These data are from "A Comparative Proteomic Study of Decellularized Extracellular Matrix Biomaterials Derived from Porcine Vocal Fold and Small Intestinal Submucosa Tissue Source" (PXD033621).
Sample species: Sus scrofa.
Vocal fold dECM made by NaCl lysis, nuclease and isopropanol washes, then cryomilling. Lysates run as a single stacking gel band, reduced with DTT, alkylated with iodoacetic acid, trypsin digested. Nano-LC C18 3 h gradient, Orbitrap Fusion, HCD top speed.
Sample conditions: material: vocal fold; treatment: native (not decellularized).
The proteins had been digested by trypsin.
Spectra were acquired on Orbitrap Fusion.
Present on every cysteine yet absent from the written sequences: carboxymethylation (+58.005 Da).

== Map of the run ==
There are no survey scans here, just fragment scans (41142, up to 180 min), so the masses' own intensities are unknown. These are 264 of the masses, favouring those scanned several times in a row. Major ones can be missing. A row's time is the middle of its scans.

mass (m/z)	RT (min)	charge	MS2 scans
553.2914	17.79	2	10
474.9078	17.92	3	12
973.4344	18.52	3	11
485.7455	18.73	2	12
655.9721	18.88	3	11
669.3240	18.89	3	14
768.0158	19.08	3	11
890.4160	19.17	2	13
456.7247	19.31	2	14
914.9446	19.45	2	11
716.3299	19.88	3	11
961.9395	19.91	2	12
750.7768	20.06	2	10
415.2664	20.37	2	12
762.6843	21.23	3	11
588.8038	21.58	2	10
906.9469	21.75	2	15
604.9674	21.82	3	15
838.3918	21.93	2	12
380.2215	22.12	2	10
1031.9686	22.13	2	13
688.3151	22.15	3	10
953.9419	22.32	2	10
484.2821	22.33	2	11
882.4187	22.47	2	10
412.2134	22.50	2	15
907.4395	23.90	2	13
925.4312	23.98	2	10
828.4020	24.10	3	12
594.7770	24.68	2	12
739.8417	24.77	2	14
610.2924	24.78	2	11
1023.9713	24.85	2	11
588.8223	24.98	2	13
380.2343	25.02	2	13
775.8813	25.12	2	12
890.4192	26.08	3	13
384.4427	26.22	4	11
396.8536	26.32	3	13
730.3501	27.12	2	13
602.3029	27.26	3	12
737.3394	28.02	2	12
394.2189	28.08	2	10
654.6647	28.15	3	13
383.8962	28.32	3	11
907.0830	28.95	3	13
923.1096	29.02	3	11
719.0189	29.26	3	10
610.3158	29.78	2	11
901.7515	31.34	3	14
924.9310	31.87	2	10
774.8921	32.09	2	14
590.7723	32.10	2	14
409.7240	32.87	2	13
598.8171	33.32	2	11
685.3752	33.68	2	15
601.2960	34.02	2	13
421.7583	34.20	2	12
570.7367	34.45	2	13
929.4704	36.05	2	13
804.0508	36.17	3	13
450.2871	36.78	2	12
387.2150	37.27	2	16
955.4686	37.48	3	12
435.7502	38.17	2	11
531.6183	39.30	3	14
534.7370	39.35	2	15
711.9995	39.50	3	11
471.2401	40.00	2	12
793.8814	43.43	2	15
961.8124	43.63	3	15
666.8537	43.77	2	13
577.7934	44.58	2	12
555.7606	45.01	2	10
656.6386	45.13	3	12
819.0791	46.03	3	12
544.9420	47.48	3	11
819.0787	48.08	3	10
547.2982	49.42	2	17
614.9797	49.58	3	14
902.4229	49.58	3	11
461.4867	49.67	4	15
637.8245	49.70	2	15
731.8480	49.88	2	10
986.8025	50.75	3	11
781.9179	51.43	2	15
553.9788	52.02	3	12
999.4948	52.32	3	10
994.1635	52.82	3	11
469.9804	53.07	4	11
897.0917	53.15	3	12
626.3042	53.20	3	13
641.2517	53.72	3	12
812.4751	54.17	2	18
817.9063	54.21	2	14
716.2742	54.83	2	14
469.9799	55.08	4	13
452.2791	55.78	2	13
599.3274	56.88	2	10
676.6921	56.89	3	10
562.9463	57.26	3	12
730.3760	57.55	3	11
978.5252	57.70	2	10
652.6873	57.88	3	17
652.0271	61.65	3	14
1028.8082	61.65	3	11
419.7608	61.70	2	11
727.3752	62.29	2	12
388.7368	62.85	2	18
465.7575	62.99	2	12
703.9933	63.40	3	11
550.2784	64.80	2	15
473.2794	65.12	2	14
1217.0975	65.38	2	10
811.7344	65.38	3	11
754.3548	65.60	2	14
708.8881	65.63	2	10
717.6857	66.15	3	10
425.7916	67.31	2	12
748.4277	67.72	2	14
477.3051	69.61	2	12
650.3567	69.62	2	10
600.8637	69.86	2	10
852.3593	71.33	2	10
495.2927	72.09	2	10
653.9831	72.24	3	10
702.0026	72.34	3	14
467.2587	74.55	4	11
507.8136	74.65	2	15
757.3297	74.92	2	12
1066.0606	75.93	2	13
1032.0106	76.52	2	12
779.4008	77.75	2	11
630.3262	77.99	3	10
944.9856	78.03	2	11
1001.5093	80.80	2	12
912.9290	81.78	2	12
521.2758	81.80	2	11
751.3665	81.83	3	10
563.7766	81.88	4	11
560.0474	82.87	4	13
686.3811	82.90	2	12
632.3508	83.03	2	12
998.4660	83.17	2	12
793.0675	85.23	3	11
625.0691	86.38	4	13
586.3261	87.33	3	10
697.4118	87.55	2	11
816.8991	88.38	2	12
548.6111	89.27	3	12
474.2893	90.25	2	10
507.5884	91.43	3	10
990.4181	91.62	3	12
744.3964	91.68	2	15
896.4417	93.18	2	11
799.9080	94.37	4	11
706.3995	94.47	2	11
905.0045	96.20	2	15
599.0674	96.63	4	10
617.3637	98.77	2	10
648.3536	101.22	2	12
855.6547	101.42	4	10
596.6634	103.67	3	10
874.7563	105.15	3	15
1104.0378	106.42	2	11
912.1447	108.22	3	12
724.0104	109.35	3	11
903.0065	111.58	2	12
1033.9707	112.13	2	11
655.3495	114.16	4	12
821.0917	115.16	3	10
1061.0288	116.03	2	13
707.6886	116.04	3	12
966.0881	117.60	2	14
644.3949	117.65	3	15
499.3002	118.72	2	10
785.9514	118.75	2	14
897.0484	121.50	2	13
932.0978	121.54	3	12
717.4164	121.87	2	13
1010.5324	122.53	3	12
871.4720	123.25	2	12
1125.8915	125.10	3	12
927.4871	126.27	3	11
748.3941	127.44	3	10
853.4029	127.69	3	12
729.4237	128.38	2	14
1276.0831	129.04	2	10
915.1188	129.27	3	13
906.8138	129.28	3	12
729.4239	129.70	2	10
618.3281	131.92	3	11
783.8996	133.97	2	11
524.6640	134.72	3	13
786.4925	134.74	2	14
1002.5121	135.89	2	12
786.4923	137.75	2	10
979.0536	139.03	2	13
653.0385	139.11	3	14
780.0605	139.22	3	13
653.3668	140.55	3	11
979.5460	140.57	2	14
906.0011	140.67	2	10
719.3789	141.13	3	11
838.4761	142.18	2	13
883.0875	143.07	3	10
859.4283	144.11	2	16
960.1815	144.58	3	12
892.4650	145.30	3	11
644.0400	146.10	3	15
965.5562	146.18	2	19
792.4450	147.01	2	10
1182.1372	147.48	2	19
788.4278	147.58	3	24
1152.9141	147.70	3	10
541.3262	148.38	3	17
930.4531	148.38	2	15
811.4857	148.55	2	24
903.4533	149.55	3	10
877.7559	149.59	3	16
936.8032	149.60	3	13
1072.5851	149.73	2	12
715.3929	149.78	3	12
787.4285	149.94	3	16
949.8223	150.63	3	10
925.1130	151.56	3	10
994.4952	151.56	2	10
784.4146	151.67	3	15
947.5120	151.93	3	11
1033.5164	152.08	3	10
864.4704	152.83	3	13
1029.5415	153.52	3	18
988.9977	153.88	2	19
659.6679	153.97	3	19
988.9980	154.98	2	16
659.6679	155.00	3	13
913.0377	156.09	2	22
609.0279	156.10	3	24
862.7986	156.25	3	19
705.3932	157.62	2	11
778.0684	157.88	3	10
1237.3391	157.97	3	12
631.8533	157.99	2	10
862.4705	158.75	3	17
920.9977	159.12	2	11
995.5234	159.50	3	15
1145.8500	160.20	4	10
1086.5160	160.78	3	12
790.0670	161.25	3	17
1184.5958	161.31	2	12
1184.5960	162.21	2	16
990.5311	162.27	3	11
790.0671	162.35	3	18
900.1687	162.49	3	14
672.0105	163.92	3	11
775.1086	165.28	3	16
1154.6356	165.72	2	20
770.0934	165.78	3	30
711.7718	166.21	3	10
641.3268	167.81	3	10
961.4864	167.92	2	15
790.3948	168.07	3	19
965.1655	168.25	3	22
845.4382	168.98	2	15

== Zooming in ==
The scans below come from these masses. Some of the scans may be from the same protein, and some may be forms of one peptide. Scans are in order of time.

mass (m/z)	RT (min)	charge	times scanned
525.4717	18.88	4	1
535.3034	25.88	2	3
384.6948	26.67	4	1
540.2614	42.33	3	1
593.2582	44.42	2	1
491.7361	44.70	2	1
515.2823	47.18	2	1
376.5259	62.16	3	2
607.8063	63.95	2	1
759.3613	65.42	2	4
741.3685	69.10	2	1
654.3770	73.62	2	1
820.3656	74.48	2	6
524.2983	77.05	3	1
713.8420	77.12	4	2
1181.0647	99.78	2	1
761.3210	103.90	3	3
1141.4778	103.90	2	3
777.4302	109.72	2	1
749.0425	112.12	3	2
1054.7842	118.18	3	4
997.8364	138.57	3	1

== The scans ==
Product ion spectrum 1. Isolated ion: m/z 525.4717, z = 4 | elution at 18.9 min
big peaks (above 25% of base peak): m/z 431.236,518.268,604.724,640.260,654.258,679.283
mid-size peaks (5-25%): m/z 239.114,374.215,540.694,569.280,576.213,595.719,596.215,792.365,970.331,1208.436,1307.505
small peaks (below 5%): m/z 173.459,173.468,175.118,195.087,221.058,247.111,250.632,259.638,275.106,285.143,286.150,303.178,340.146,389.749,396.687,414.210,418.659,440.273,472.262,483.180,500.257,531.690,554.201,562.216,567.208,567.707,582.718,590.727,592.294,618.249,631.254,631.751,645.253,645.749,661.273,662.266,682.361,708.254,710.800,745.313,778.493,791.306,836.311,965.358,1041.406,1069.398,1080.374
Call: THNCGHQEDAGVICSGAQR
Estimated confidence: very high, 99%
Alternative assignments: none found
Source protein: Scavenger receptor cysteine-rich domain-containing protein DMBT1 (DMBT1, Q4A3R3)
Fragment matches: 604.724 is b11^2 | 679.283 is y6 | 654.258 is b12^2 | 518.268 is y5 | 431.236 is y4 | 1208.436 is b11 | 576.213 is b10^2 | 540.694 is b9^2 | 596.215 is b11-NH3^2 | 239.114 is b2 | 792.365 is y7 | 374.215 is y3 | 1307.505 is b12 | 595.719 is b11-H2O^2 | 645.749 is b12-NH3^2 | 710.800 is b13^2 | 303.178 is y2 | 175.118 is y1 | 340.146 is y6^2 | 247.111 is IC-CO internal | 483.180 is b8^2 | 645.253 is b12-H2O^2 | 661.273 is y6-H2O | 708.254 is b6 | 259.638 is y5^2 | 396.687 is y7^2 | 567.707 is b10-H2O^2+i | 418.659 is b7^2 | 836.311 is b7 | 567.208 is b10-H2O^2 | 531.690 is b9-H2O^2 | 286.150 is y2-NH3 | 275.106 is IC internal | 414.210 is y4-NH3 | 195.087 is GH internal | 1080.374 is b9 | 250.632 is y5-H2O^2 | 500.257 is y5-H2O | 791.306 is b14^2 | 965.358 is b8

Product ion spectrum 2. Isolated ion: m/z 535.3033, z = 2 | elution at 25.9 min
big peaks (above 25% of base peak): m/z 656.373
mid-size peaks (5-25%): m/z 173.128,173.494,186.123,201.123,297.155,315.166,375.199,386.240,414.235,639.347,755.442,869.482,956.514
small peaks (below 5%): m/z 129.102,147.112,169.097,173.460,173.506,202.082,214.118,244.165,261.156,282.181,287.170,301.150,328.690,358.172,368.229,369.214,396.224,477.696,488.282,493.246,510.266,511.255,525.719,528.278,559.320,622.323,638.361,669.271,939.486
Call: ISNVPAINNK
Estimated confidence: very high, 99%
Alternative assignments: none found
Source protein: Proline and arginine rich end leucine rich repeat protein (PRELP, A0A8D0N186)
Fragment matches: 656.373 is y6 | 315.166 is b3 | 386.240 is a4 | 186.123 is NV-CO internal | 297.155 is b3-H2O | 869.482 is y8 | 375.199 is y3 | 414.235 is b4 | 956.514 is y9 | 639.347 is y6-NH3 | 173.128 is a2 | 201.123 is b2 | 755.442 is y7 | 488.282 is y4 | 301.150 is SNV internal | 396.224 is b4-H2O | 328.690 is y6^2 | 202.082 is SN internal | 129.102 is y1-H2O | 559.320 is y5 | 169.097 is PA internal | 214.118 is NV internal | 939.486 is y9-NH3 | 147.112 is y1 | 261.156 is y2 | 282.181 is PAI internal | 358.172 is y3-NH3 | 510.266 is PAINN internal | 287.170 is a3

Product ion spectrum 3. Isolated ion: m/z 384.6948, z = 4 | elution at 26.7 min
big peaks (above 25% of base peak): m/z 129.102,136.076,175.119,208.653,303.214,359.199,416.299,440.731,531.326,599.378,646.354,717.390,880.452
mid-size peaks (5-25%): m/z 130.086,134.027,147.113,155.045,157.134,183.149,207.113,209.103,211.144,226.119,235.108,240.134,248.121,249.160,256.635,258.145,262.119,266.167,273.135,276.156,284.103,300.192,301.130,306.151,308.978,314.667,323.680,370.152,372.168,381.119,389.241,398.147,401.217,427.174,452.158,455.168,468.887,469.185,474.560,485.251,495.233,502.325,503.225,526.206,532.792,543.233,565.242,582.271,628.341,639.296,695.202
Call: GNYHAIYADDLKR
Estimated confidence: very high, 99%
Alternative assignments: none found
Source protein: Protein S100 (S100A8, C3S7K5)
Fragment matches: 136.076 is immonium Y | 646.354 is y5 | 717.390 is y6 | 208.653 is y3^2 | 359.199 is y6^2 | 440.731 is y7^2 | 531.326 is y4 | 880.452 is y7 | 303.214 is y2 | 175.119 is y1 | 416.299 is y3 | 526.206 is b5-NH3 | 207.113 is YA-CO internal | 301.130 is YH internal | 323.680 is y5^2 | 266.167 is y4^2 | 455.168 is b4-NH3 | 401.217 is y10^3 | 639.296 is b6-NH3 | 155.045 is b2-NH3 | 372.168 is YHA internal | 503.225 is b9^2 | 543.233 is b5 | 235.108 is YA internal | 485.251 is YHAI internal | 209.103 is HA internal | 628.341 is y5-H2O | 532.792 is y9^2 | 273.135 is YH-CO internal

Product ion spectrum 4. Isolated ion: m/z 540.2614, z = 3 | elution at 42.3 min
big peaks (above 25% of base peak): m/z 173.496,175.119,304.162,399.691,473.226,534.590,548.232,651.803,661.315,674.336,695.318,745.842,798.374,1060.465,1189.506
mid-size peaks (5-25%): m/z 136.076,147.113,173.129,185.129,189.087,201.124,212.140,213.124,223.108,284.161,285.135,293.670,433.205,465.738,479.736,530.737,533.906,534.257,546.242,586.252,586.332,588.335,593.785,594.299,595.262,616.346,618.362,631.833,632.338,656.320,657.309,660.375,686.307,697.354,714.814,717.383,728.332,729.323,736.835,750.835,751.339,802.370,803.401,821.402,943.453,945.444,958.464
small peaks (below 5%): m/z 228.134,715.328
Call: KTSLEDFHLDEER
Estimated confidence: very high, 99%
Alternative assignments: none found
Source protein: Serpin family F member 1 (A0A8D1K1R0)
Fragment matches: 661.315 is y5 | 745.842 is y12^2 | 695.318 is y11^2 | 473.226 is y7^2 | 548.232 is y4 | 534.590 is parent-NH3^3 | 798.374 is y6 | 399.691 is y6^2 | 674.336 is b6 | 304.162 is y2 | 651.803 is y10^2 | 175.119 is y1 | 1060.465 is y8 | 1189.506 is y9 | 945.444 is y7 | 433.205 is y3 | 736.835 is y12-H2O^2 | 534.257 is parent-H2O^3 | 821.402 is b7 | 595.262 is y9^2 | 285.135 is FH internal | 173.129 is SL-CO internal | 479.736 is b8^2 | 657.309 is b6-NH3 | 530.737 is y8^2 | 201.124 is SL internal | 586.252 is y9-H2O^2 | 958.464 is b8 | 656.320 is b6-H2O | 189.087 is TS internal | 213.124 is b2-NH3 | 593.785 is b10^2 | 212.140 is b2-H2O | 686.307 is y11-H2O^2 | 803.401 is b7-H2O

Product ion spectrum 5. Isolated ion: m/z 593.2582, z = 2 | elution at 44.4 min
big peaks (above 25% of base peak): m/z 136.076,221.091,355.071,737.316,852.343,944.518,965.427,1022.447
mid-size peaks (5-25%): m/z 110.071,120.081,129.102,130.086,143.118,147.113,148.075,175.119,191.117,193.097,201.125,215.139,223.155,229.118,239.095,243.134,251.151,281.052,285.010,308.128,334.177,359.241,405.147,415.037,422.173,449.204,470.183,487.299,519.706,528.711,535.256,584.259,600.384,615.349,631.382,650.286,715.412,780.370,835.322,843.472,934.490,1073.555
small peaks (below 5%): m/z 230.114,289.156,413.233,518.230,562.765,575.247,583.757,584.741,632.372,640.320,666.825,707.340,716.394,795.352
Call: YGLDSDLNCK
Estimated confidence: very high, 99%
Alternative assignments: none found
Source protein: Serpin family F member 1 (A0A8D1K1R0)
Fragment matches: 136.076 is immonium Y | 852.343 is y7 | 1022.447 is y9 | 737.316 is y6 | 221.091 is b2 | 965.427 is y8 | 422.173 is y3 | 535.256 is y4 | 129.102 is y1-H2O | 308.128 is y2 | 193.097 is a2 | 449.204 is b4 | 147.113 is y1 | 584.259 is parent-H2O^2 | 650.286 is y5 | 405.147 is y3-NH3 | 334.177 is b3 | 130.086 is y1-NH3 | 835.322 is y7-NH3 | 229.118 is LD internal | 201.125 is LD-CO internal | 584.741 is parent-NH3^2 | 518.230 is b5-H2O

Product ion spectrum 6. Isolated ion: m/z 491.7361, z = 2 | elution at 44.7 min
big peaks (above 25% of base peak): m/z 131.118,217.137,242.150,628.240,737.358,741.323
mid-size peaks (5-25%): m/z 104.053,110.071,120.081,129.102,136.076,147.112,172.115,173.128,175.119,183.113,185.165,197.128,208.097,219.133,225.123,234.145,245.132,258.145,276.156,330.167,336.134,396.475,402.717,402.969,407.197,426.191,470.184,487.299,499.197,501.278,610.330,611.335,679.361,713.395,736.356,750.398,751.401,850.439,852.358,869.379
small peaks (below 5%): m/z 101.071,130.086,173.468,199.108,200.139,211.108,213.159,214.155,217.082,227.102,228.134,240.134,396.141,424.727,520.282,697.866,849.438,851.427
Call: LQLEYCR
Estimated confidence: very high, 99%
Alternative assignments: none found
Source protein: Ribonuclease inhibitor (RNH1, P10775)
Fragment matches: 741.323 is y5 | 242.150 is b2 | 628.240 is y4 | 225.123 is b2-NH3 | 499.197 is y3 | 426.191 is y6-H2O^2 | 852.358 is y6-NH3 | 175.119 is y1 | 136.076 is immonium Y | 869.379 is y6 | 336.134 is y2 | 214.155 is a2 | 101.071 is immonium Q

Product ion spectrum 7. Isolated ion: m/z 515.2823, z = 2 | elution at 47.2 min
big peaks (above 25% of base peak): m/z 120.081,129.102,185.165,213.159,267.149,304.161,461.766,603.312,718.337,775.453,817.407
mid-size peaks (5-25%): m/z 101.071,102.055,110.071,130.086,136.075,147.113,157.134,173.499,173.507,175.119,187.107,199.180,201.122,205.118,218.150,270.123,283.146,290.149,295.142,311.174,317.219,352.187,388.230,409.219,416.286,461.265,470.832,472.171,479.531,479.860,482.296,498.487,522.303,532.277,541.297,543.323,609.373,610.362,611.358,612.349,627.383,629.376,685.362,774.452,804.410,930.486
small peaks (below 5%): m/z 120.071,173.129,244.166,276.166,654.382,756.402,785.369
Call: VIVDALDER
Estimated confidence: very high, 99%
Alternative assignments: none found
Source protein: Tripartite motif-containing protein 29 (TRIM29, A0A8D0PBD5)
Fragment matches: 817.407 is y7 | 185.165 is a2 | 718.337 is y6 | 213.159 is b2 | 603.312 is y5 | 304.161 is y2 | 175.119 is y1 | 930.486 is y8 | 532.277 is y4 | 102.055 is immonium E

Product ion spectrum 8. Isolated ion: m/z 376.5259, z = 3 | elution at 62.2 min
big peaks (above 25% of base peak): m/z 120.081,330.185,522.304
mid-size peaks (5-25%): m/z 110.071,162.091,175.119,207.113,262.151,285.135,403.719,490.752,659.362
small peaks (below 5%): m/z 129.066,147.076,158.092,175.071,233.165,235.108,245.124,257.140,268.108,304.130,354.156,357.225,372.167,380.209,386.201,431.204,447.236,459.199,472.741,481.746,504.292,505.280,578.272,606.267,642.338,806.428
Call: FSSFHFLSR
Estimated confidence: very high, 99%
Alternative assignments: none found
Source protein: Scavenger receptor cysteine-rich domain-containing protein DMBT1 (DMBT1, Q4A3R3)
Fragment matches: 120.081 is immonium F | 522.304 is y4 | 330.185 is y5^2 | 659.362 is y5 | 110.071 is immonium H | 207.113 is a2 | 285.135 is FH internal | 490.752 is y8^2 | 175.119 is y1 | 403.719 is y6^2 | 262.151 is y2 | 257.140 is FH-CO internal | 806.428 is y6 | 447.236 is y7^2 | 245.124 is y2-NH3 | 354.156 is SFH-H2O internal | 459.199 is SSFH internal | 147.076 is SS-CO internal | 372.167 is SFH internal | 304.130 is b3-H2O | 505.280 is y4-NH3 | 175.071 is SS internal | 235.108 is b2 | 642.338 is y5-NH3 | 481.746 is y8-H2O^2 | 158.092 is y1-NH3 | 504.292 is y4-H2O | 606.267 is b5 | 578.272 is a5 | 357.225 is y3-H2O

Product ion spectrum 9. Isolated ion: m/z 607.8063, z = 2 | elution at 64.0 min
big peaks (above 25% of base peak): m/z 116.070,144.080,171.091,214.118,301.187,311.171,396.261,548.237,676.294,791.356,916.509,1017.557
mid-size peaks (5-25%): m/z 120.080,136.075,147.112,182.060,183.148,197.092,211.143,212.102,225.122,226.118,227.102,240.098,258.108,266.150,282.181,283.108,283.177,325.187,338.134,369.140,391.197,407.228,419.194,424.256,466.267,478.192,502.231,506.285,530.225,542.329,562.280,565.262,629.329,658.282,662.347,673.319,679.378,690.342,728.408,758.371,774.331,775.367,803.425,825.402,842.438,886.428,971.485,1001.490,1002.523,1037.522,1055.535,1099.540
Call: VNPLPTGYEQP
Estimated confidence: very high, 99%
Alternative assignments: none found
Source protein: Cytochrome c oxidase subunit (COX6A2, A0A8D0PWV3)
Fragment matches: 116.070 is y1 | 676.294 is y6-H2O | 214.118 is b2 | 791.356 is y7 | 548.237 is PTGYE internal | 311.171 is b3 | 396.261 is a4 | 424.256 is b4 | 227.102 is y2-NH3 | 886.428 is y8-H2O | 136.075 is immonium Y | 183.148 is PL-CO internal | 240.098 is EQ-H2O internal | 226.118 is y2-H2O | 629.329 is PLPTGY internal | 842.438 is b8 | 679.378 is b7 | 258.108 is EQ internal | 774.331 is y7-NH3 | 325.187 is NPL internal | 197.092 is b2-NH3 | 211.143 is PL internal | 419.194 is PTGY internal | 1001.490 is y9 | 825.402 is b8-NH3 | 407.228 is b4-NH3 | 1099.540 is b10 | 212.102 is NP internal | 971.485 is b9 | 478.192 is GYEQ internal | 466.267 is PLPTG internal | 662.347 is b7-NH3 | 283.177 is a3

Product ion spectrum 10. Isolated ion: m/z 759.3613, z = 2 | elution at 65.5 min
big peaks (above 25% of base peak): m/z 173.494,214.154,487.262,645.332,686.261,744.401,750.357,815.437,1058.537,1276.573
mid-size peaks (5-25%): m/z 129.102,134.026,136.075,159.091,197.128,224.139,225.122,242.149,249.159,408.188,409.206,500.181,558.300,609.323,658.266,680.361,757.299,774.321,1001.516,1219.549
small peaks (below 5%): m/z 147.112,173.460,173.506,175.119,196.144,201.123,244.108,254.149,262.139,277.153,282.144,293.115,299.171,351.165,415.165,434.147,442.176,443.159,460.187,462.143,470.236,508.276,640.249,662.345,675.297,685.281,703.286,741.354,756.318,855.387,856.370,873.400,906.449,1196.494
Call: QLGCGWAVSAPGSAR
Estimated confidence: very high, 99%
Alternative assignments: none found
Source protein: Scavenger receptor cysteine-rich domain-containing protein DMBT1 (DMBT1, Q4A3R3)
Fragment matches: 750.357 is parent-H2O^2 | 645.332 is y7 | 815.437 is y9 | 744.401 is y8 | 1276.573 is y13 | 487.262 is y5 | 686.261 is b6-NH3 | 1058.537 is y11 | 214.154 is a2 | 757.299 is b7-NH3 | 558.300 is y6 | 1001.516 is y10 | 500.181 is b5-NH3 | 242.149 is b2 | 1219.549 is y12 | 225.122 is b2-NH3 | 224.139 is b2-H2O | 159.091 is immonium W | 774.321 is b7 | 703.286 is b6 | 470.236 is y5-NH3 | 299.171 is b3 | 756.318 is b7-H2O | 855.387 is b8-H2O | 442.176 is b4-H2O | 175.119 is y1 | 460.187 is b4 | 443.159 is b4-NH3 | 873.400 is b8 | 856.370 is b8-NH3 | 685.281 is b6-H2O | 462.143 is GCGW internal | 244.108 is GW internal | 282.144 is b3-NH3

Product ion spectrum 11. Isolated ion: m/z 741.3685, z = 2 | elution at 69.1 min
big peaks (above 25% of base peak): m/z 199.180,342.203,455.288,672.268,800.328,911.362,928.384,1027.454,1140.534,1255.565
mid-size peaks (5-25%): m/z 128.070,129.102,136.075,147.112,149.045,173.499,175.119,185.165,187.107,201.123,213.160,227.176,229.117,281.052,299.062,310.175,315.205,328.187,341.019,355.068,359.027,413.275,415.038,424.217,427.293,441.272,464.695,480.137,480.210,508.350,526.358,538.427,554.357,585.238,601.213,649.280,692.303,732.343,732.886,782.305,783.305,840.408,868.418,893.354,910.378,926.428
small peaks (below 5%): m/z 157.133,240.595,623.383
Call: LLDLVQQSCNYK
Estimated confidence: very high, 99%
Alternative assignments: none found
Source protein: NHP2-like protein 1 (A0A8D0V1J4)
Fragment matches: 342.203 is b3 | 928.384 is y7 | 1255.565 is y10 | 1027.454 is y8 | 911.362 is y7-NH3 | 199.180 is a2 | 672.268 is y5 | 455.288 is b4 | 800.328 is y6 | 1140.534 is y9 | 441.272 is LDLV internal | 129.102 is y1-H2O | 227.176 is b2 | 910.378 is y7-H2O | 427.293 is a4 | 783.305 is y6-NH3 | 328.187 is DLV internal | 147.112 is y1 | 201.123 is LD-CO internal | 424.217 is y3 | 554.357 is b5 | 585.238 is y4 | 229.117 is LD internal | 136.075 is immonium Y | 310.175 is y2 | 185.165 is LV-CO internal | 526.358 is a5 | 464.695 is y7^2 | 213.160 is LV internal

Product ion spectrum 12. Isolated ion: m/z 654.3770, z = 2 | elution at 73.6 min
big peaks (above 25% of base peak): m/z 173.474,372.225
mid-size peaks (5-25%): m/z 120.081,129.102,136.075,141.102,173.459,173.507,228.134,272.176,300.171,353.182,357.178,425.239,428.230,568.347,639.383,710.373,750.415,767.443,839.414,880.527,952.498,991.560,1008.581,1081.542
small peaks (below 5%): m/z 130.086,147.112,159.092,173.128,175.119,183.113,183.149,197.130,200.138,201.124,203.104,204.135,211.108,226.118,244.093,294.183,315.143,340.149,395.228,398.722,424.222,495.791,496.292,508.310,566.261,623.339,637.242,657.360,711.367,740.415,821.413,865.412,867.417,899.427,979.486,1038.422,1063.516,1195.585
Call: LWQLQAPVPAGK
Estimated confidence: very high, 99%
Alternative assignments: none found
Source protein: Sulfite oxidase, mitochondrial (SUOX, A0A8D1Z3D4)
Fragment matches: 372.225 is y4 | 568.347 is y6 | 880.527 is y9 | 428.230 is b3 | 639.383 is y7 | 300.171 is b2 | 1008.581 is y10 | 272.176 is a2 | 750.415 is y8-NH3 | 129.102 is y1-H2O | 991.560 is y10-NH3 | 767.443 is y8 | 130.086 is y1-NH3 | 147.112 is y1 | 204.135 is y2 | 294.183 is PVP internal | 740.415 is b6 | 226.118 is PAG internal | 159.092 is immonium W

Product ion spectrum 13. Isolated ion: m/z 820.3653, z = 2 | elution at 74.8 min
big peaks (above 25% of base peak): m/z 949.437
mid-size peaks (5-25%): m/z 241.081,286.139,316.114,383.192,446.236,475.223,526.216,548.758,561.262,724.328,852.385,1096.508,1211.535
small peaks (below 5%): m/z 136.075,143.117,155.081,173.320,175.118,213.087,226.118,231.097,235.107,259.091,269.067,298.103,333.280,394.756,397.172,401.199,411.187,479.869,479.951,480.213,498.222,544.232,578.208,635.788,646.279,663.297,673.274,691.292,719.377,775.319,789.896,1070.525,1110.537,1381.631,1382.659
Call: EEGLDFPQYDGVDR
Estimated confidence: very high, 99%
Alternative assignments: none found
Source protein: Calsequestrin (CASQ1, A0A8D0QQ55)
Fragment matches: 949.437 is y8 | 1211.535 is y10 | 1096.508 is y9 | 526.216 is b5-H2O | 446.236 is y4 | 475.223 is y8^2 | 286.139 is GLD internal | 724.328 is y6 | 561.262 is y5 | 316.114 is b3 | 241.081 is b2-H2O | 852.385 is y7 | 548.758 is y9^2 | 175.118 is y1 | 1381.631 is y12 | 411.187 is b4-H2O | 691.292 is b6 | 231.097 is a2 | 259.091 is b2 | 544.232 is b5 | 226.118 is PQ internal | 136.075 is immonium Y | 298.103 is b3-H2O | 663.297 is a6

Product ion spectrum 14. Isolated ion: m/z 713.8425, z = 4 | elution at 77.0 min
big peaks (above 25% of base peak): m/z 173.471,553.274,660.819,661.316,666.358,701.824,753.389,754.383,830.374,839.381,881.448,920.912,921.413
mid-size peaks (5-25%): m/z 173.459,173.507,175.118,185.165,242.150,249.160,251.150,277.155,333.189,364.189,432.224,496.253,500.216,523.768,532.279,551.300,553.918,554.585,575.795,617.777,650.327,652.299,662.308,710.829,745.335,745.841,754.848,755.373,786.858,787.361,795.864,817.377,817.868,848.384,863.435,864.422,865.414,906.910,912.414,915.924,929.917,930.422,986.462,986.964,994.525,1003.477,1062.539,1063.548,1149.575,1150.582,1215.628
Call: LHCLQNHMQASVSTSYLQSLGYSAR
Estimated confidence: very high, 99%
Alternative assignments: none found
Source protein: Scavenger receptor cysteine-rich domain-containing protein DMBT1 (DMBT1, Q4A3R3)
Fragment matches: 553.274 is y5 | 753.389 is y7 | 881.448 is y8 | 839.381 is b15-H2O^2 | 921.413 is b16-H2O^2+i | 666.358 is y6 | 701.824 is b12-H2O^2 | 920.912 is b16-H2O^2 | 496.253 is y4 | 249.160 is YL-CO internal | 930.422 is b16^2+i | 864.422 is y8-NH3 | 848.384 is b15^2 | 710.829 is b12^2 | 251.150 is b2 | 929.917 is b16^2 | 986.964 is b17^2+i | 795.864 is b14-H2O^2 | 994.525 is y9 | 333.189 is y3 | 745.841 is b13-H2O^2+i | 863.435 is y8-H2O | 175.118 is y1 | 432.224 is y8-H2O^2 | 277.155 is YL internal | 242.150 is LQ internal | 745.335 is b13-H2O^2 | 364.189 is SYL internal | 986.462 is b17^2 | 617.777 is b10^2

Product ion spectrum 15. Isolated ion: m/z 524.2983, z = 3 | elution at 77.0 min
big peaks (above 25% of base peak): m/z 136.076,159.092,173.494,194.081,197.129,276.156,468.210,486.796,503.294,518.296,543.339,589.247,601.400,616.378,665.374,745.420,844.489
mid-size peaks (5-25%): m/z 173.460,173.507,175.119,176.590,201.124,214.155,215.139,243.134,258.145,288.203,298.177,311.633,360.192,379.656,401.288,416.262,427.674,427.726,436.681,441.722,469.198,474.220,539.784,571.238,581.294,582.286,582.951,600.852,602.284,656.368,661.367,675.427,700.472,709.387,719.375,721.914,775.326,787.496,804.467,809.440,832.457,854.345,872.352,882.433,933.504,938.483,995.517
Call: QLEDLKVELSQLR
Estimated confidence: very high, 99%
Alternative assignments: none found
Source protein: Large ribosomal subunit protein uL29 (RPL35, Q29361)
Fragment matches: 518.296 is parent-H2O^3 | 745.420 is y6 | 503.294 is y4 | 844.489 is y7 | 616.378 is y5 | 665.374 is y11^2 | 468.210 is b4-H2O | 543.339 is y9^2 | 486.796 is y8^2 | 656.368 is y11-H2O^2 | 600.852 is y10^2 | 469.198 is b4-NH3 | 581.294 is b5-H2O | 214.155 is a2 | 215.139 is LE-CO internal | 938.483 is b8-NH3 | 243.134 is LE internal | 416.262 is y3 | 709.387 is b6-H2O | 288.203 is y2 | 809.440 is b7-NH3 | 175.119 is y1 | 201.124 is LS internal | 721.914 is y12^2

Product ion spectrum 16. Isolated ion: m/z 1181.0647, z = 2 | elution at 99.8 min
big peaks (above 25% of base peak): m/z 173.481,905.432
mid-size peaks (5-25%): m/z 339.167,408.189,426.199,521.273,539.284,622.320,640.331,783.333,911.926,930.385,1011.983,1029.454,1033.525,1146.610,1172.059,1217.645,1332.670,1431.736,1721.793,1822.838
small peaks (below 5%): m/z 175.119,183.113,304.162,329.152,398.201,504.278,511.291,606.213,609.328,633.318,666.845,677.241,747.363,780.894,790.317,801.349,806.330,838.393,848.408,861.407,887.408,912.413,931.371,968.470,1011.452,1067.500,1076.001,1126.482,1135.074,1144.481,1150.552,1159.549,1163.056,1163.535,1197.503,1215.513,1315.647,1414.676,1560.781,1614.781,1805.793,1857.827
Call: [Gln->pyro-Glu]-QVQSLTCEVDALKGTNESLER
Estimated confidence: very high, 99%
Alternative assignments: none found
Source protein: Vimentin (VIM, P02543)
Fragment matches: 905.432 is y8 | 1217.645 is y11 | 1033.525 is y9 | 1332.670 is y12 | 1172.059 is parent-H2O^2 | 640.331 is b6 | 408.189 is b4-H2O | 521.273 is b5-H2O | 1146.610 is y10 | 1431.736 is y13 | 1721.793 is y15 | 1822.838 is y16 | 622.320 is b6-H2O | 426.199 is b4 | 911.926 is y16^2 | 539.284 is b5 | 1011.983 is y18^2 | 783.333 is b7-H2O | 1029.454 is b9 | 339.167 is b3 | 930.385 is b8 | 747.363 is y6 | 504.278 is y4 | 861.407 is y15^2 | 1560.781 is y14 | 848.408 is y7 | 968.470 is y17^2 | 175.119 is y1 | 1215.513 is b11 | 1076.001 is y19^2 | 609.328 is y11^2 | 780.894 is y14^2 | 1315.647 is y12-NH3 | 1067.500 is y19-NH3^2 | 1614.781 is b15 | 801.349 is b7 | 666.845 is y12^2 | 398.201 is a4 | 304.162 is y2 | 1857.827 is b17 | 1197.503 is b11-H2O | 1126.482 is b10-H2O | 633.318 is y5 | 1144.481 is b10 | 887.408 is y8-H2O | 1011.452 is b9-H2O | 511.291 is a5 | 1805.793 is y16-NH3 | 183.113 is a2

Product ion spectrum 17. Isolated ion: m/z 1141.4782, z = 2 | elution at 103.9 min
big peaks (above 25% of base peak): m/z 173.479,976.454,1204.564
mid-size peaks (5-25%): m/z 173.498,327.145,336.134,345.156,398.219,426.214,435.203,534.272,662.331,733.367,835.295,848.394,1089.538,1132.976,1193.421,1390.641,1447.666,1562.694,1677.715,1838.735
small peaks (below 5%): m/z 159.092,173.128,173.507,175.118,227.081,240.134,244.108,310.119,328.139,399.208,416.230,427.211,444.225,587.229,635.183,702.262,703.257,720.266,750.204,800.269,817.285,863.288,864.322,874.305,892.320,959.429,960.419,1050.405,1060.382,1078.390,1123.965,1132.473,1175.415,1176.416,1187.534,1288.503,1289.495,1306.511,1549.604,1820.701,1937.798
Call: WGTVCDDGWDIQDAQVVCR
Estimated confidence: very high, 98%
Alternative assignments: none found
Source protein: Scavenger receptor cysteine-rich domain-containing protein DMBT1 (DMBT1, Q4A3R3)
Fragment matches: 1204.564 is y10 | 976.454 is y8 | 848.394 is y7 | 733.367 is y6 | 1089.538 is y9 | 1447.666 is y12 | 435.203 is y3 | 1838.735 is y15 | 336.134 is y2 | 534.272 is y4 | 345.156 is b3 | 1562.694 is y13 | 662.331 is y5 | 1390.641 is y11 | 327.145 is b3-H2O | 1677.715 is y14 | 835.295 is b7 | 1132.976 is parent-NH3^2 | 1193.421 is b10 | 426.214 is b4-H2O | 175.118 is y1 | 959.429 is y8-NH3 | 159.092 is immonium W | 720.266 is b6 | 416.230 is a4 | 817.285 is b7-H2O | 244.108 is b2 | 1132.473 is parent-H2O^2 | 874.305 is b8-H2O | 1060.382 is b9-H2O | 444.225 is b4 | 1050.405 is a9 | 587.229 is b5-H2O | 1306.511 is b11 | 1549.604 is b13 | 1187.534 is y10-NH3 | 1289.495 is b11-H2O+i | 1176.416 is b10-H2O+i | 702.262 is b6-H2O | 1937.798 is y16 | 1175.415 is b10-H2O | 1078.390 is b9 | 892.320 is b8 | 1288.503 is b11-H2O | 864.322 is a8

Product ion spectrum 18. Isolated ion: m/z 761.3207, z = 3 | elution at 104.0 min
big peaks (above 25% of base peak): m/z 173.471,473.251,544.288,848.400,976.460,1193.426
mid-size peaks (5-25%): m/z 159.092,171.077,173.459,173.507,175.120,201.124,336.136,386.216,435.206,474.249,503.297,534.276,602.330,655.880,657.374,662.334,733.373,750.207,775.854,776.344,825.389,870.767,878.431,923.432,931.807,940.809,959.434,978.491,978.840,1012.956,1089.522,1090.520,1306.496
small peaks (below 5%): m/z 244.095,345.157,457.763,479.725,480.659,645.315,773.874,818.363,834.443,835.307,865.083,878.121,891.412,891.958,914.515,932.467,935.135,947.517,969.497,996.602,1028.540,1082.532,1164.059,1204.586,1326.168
The same neutral mass as scan 17, in a different charge state and at about the same time. Recurring here: scan 17's y2, y3, y4, y5, y6, y7, y8 and y10.
Call: WGTVCDDGWDIQDAQVVCR
Estimated confidence: very high, 99%
Alternative assignments: none found
Source protein: Scavenger receptor cysteine-rich domain-containing protein DMBT1 (DMBT1, Q4A3R3)
Fragment matches: 848.400 is y7 | 1193.426 is b10 | 976.460 is y8 | 733.373 is y6 | 435.206 is y3 | 534.276 is y4 | 662.334 is y5 | 959.434 is y8-NH3 | 159.092 is immonium W | 336.136 is y2 | 175.120 is y1 | 1306.496 is b11 | 345.157 is b3 | 1204.586 is y10 | 645.315 is y5-NH3 | 479.725 is y8-H2O^2 | 835.307 is b7

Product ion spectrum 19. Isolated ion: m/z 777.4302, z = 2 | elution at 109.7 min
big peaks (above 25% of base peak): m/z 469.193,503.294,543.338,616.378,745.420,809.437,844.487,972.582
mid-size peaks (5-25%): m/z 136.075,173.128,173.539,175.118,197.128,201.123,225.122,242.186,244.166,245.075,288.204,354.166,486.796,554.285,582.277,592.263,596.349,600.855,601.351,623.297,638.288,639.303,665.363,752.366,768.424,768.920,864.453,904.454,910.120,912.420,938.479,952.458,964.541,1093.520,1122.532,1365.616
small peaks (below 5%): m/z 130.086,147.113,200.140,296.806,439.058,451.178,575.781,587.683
Relative to scan 15, this peptide measures about 17.03 Da lighter. Shared peaks include scan 15's y2, y4, y5, y6, y7, y8^2, y9^2 and y10^2.
Call: [Gln->pyro-Glu]-QLEDLKVELSQLR
Estimated confidence: very high, 99%
Alternative assignments: none found
Source protein: Large ribosomal subunit protein uL29 (RPL35, Q29361)
Fragment matches: 844.487 is y7 | 745.420 is y6 | 469.193 is b4 | 543.338 is y9^2 | 972.582 is y8 | 809.437 is b7 | 616.378 is y5 | 503.294 is y4 | 486.796 is y8^2 | 173.128 is LS-CO internal | 582.277 is b5 | 201.123 is LS internal | 768.920 is parent-NH3^2 | 768.424 is parent-H2O^2 | 175.118 is y1 | 938.479 is b8 | 242.186 is LK internal | 601.351 is y10^2+i | 554.285 is a5 | 600.855 is y10^2 | 354.166 is b3 | 245.075 is ED internal | 288.204 is y2 | 197.128 is a2 | 225.122 is b2 | 451.178 is b4-H2O

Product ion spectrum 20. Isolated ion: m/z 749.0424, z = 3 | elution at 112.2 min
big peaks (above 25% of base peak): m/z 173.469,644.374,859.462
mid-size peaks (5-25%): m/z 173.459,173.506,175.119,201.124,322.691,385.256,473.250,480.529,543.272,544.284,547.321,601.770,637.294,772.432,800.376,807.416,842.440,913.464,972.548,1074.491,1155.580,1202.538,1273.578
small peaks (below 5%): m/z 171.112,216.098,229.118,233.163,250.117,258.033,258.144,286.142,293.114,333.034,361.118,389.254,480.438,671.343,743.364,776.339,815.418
Call: LGDSGIQELCQALSQPGTTLR
Estimated confidence: very high, 99%
Alternative assignments: none found
Source protein: Ribonuclease inhibitor (RNH1, P10775)
Fragment matches: 644.374 is y6 | 859.462 is y8 | 1273.578 is b12 | 772.432 is y7 | 972.548 is y9 | 322.691 is y6^2 | 800.376 is b8 | 913.464 is b9 | 547.321 is y5 | 1202.538 is b11 | 175.119 is y1 | 543.272 is b6 | 842.440 is y8-NH3 | 1074.491 is b10 | 201.124 is LS internal | 671.343 is b7 | 216.098 is SQ internal | 286.142 is b3 | 361.118 is CQA internal | 743.364 is parent-NH3^3 | 389.254 is y3 | 258.144 is a3 | 171.112 is b2

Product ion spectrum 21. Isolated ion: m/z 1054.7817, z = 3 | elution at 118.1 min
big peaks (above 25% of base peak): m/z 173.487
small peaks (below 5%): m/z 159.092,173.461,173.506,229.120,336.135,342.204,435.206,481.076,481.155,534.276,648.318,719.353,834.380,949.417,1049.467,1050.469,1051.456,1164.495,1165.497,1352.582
Call: VEILYQGSWGTVCDDSWDTN[Deamidated]DANVVCR
Estimated confidence: high, 85%
Alternative assignments: none of these (very low, 15%)
Source protein: Scavenger receptor cysteine-rich domain-containing protein DMBT1 (DMBT1, Q4A3R3)
Fragment matches: 1165.497 is y10 | 949.417 is y8 | 1050.469 is y9 | 435.206 is y3 | 719.353 is y6 | 159.092 is immonium W | 229.120 is b2 | 336.135 is y2 | 342.204 is b3 | 834.380 is y7 | 648.318 is y5 | 534.276 is y4

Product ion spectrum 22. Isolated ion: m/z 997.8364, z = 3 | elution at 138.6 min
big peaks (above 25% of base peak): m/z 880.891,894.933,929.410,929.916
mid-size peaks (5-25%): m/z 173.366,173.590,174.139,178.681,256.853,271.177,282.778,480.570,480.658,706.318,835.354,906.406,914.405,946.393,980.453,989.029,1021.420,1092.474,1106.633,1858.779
Call: AAGVPAAGLVLITPPPLCEAAWEQECLR
Estimated confidence: low, 60%
Alternative assignments: none of these (low, 40%)
Source protein: Isoamyl acetate-hydrolyzing esterase 1 homolog (IAH1, A0A4X1UDS8), if the peptide is right
Fragment matches: 929.916 is y15^2+i | 929.410 is y15^2 | 880.891 is y14^2 | 835.354 is y6 | 706.318 is y5 | 1092.474 is y8 | 271.177 is y2-NH3

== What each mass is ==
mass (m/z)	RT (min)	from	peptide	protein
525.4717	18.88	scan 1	THNCGHQEDAGVICSGAQR	DMBT1
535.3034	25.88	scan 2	ISNVPAINNK	PRELP
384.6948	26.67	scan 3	GNYHAIYADDLKR	S100A8
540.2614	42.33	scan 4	KTSLEDFHLDEER	Serpin family F member 1 (A0A8D1K1R0)
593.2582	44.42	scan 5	YGLDSDLNCK	Serpin family F member 1 (A0A8D1K1R0)
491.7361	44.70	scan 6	LQLEYCR	RNH1
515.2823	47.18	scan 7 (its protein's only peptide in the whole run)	VIVDALDER	TRIM29 (rests on one peptide)
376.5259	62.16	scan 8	FSSFHFLSR	DMBT1
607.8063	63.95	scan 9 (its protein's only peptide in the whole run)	VNPLPTGYEQP	COX6A2 (rests on one peptide)
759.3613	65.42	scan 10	QLGCGWAVSAPGSAR	DMBT1
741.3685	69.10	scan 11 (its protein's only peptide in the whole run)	LLDLVQQSCNYK	NHP2-like protein 1 (A0A8D0V1J4) (rests on one peptide)
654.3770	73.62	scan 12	LWQLQAPVPAGK	SUOX
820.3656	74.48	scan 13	EEGLDFPQYDGVDR	CASQ1
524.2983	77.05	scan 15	QLEDLKVELSQLR	RPL35
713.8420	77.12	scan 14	LHCLQNHMQASVSTSYLQSLGYSAR	DMBT1
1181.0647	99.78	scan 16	[Gln->pyro-Glu]-QVQSLTCEVDALKGTNESLER	VIM
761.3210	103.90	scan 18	WGTVCDDGWDIQDAQVVCR	DMBT1
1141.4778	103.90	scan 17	WGTVCDDGWDIQDAQVVCR	DMBT1
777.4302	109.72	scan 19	[Gln->pyro-Glu]-QLEDLKVELSQLR	RPL35
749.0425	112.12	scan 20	LGDSGIQELCQALSQPGTTLR	RNH1
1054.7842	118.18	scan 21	VEILYQGSWGTVCDDSWDTN[Deamidated]DANVVCR	DMBT1
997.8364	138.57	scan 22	AAGVPAAGLVLITPPPLCEAAWEQECLR (uncertain)	IAH1, if the peptide is right

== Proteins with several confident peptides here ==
- Scans 1, 8, 10, 14, 17, 18 and 21: 6 peptides of Scavenger receptor cysteine-rich domain-containing protein DMBT1 (DMBT1, Q4A3R3). These scans cover residues 97-138, 170-188, 658-676, 869-893 and 1081-1089 of its 1204 residues.
- Scans 4 and 5: 2 peptides of Serpin family F member 1 (A0A8D1K1R0). These scans cover residues 255-267 and 283-292 of its 445 residues.
- Scans 6 and 20: 2 peptides of Ribonuclease inhibitor (RNH1, P10775). These scans cover residues 142-148 and 348-368 of its 456 residues.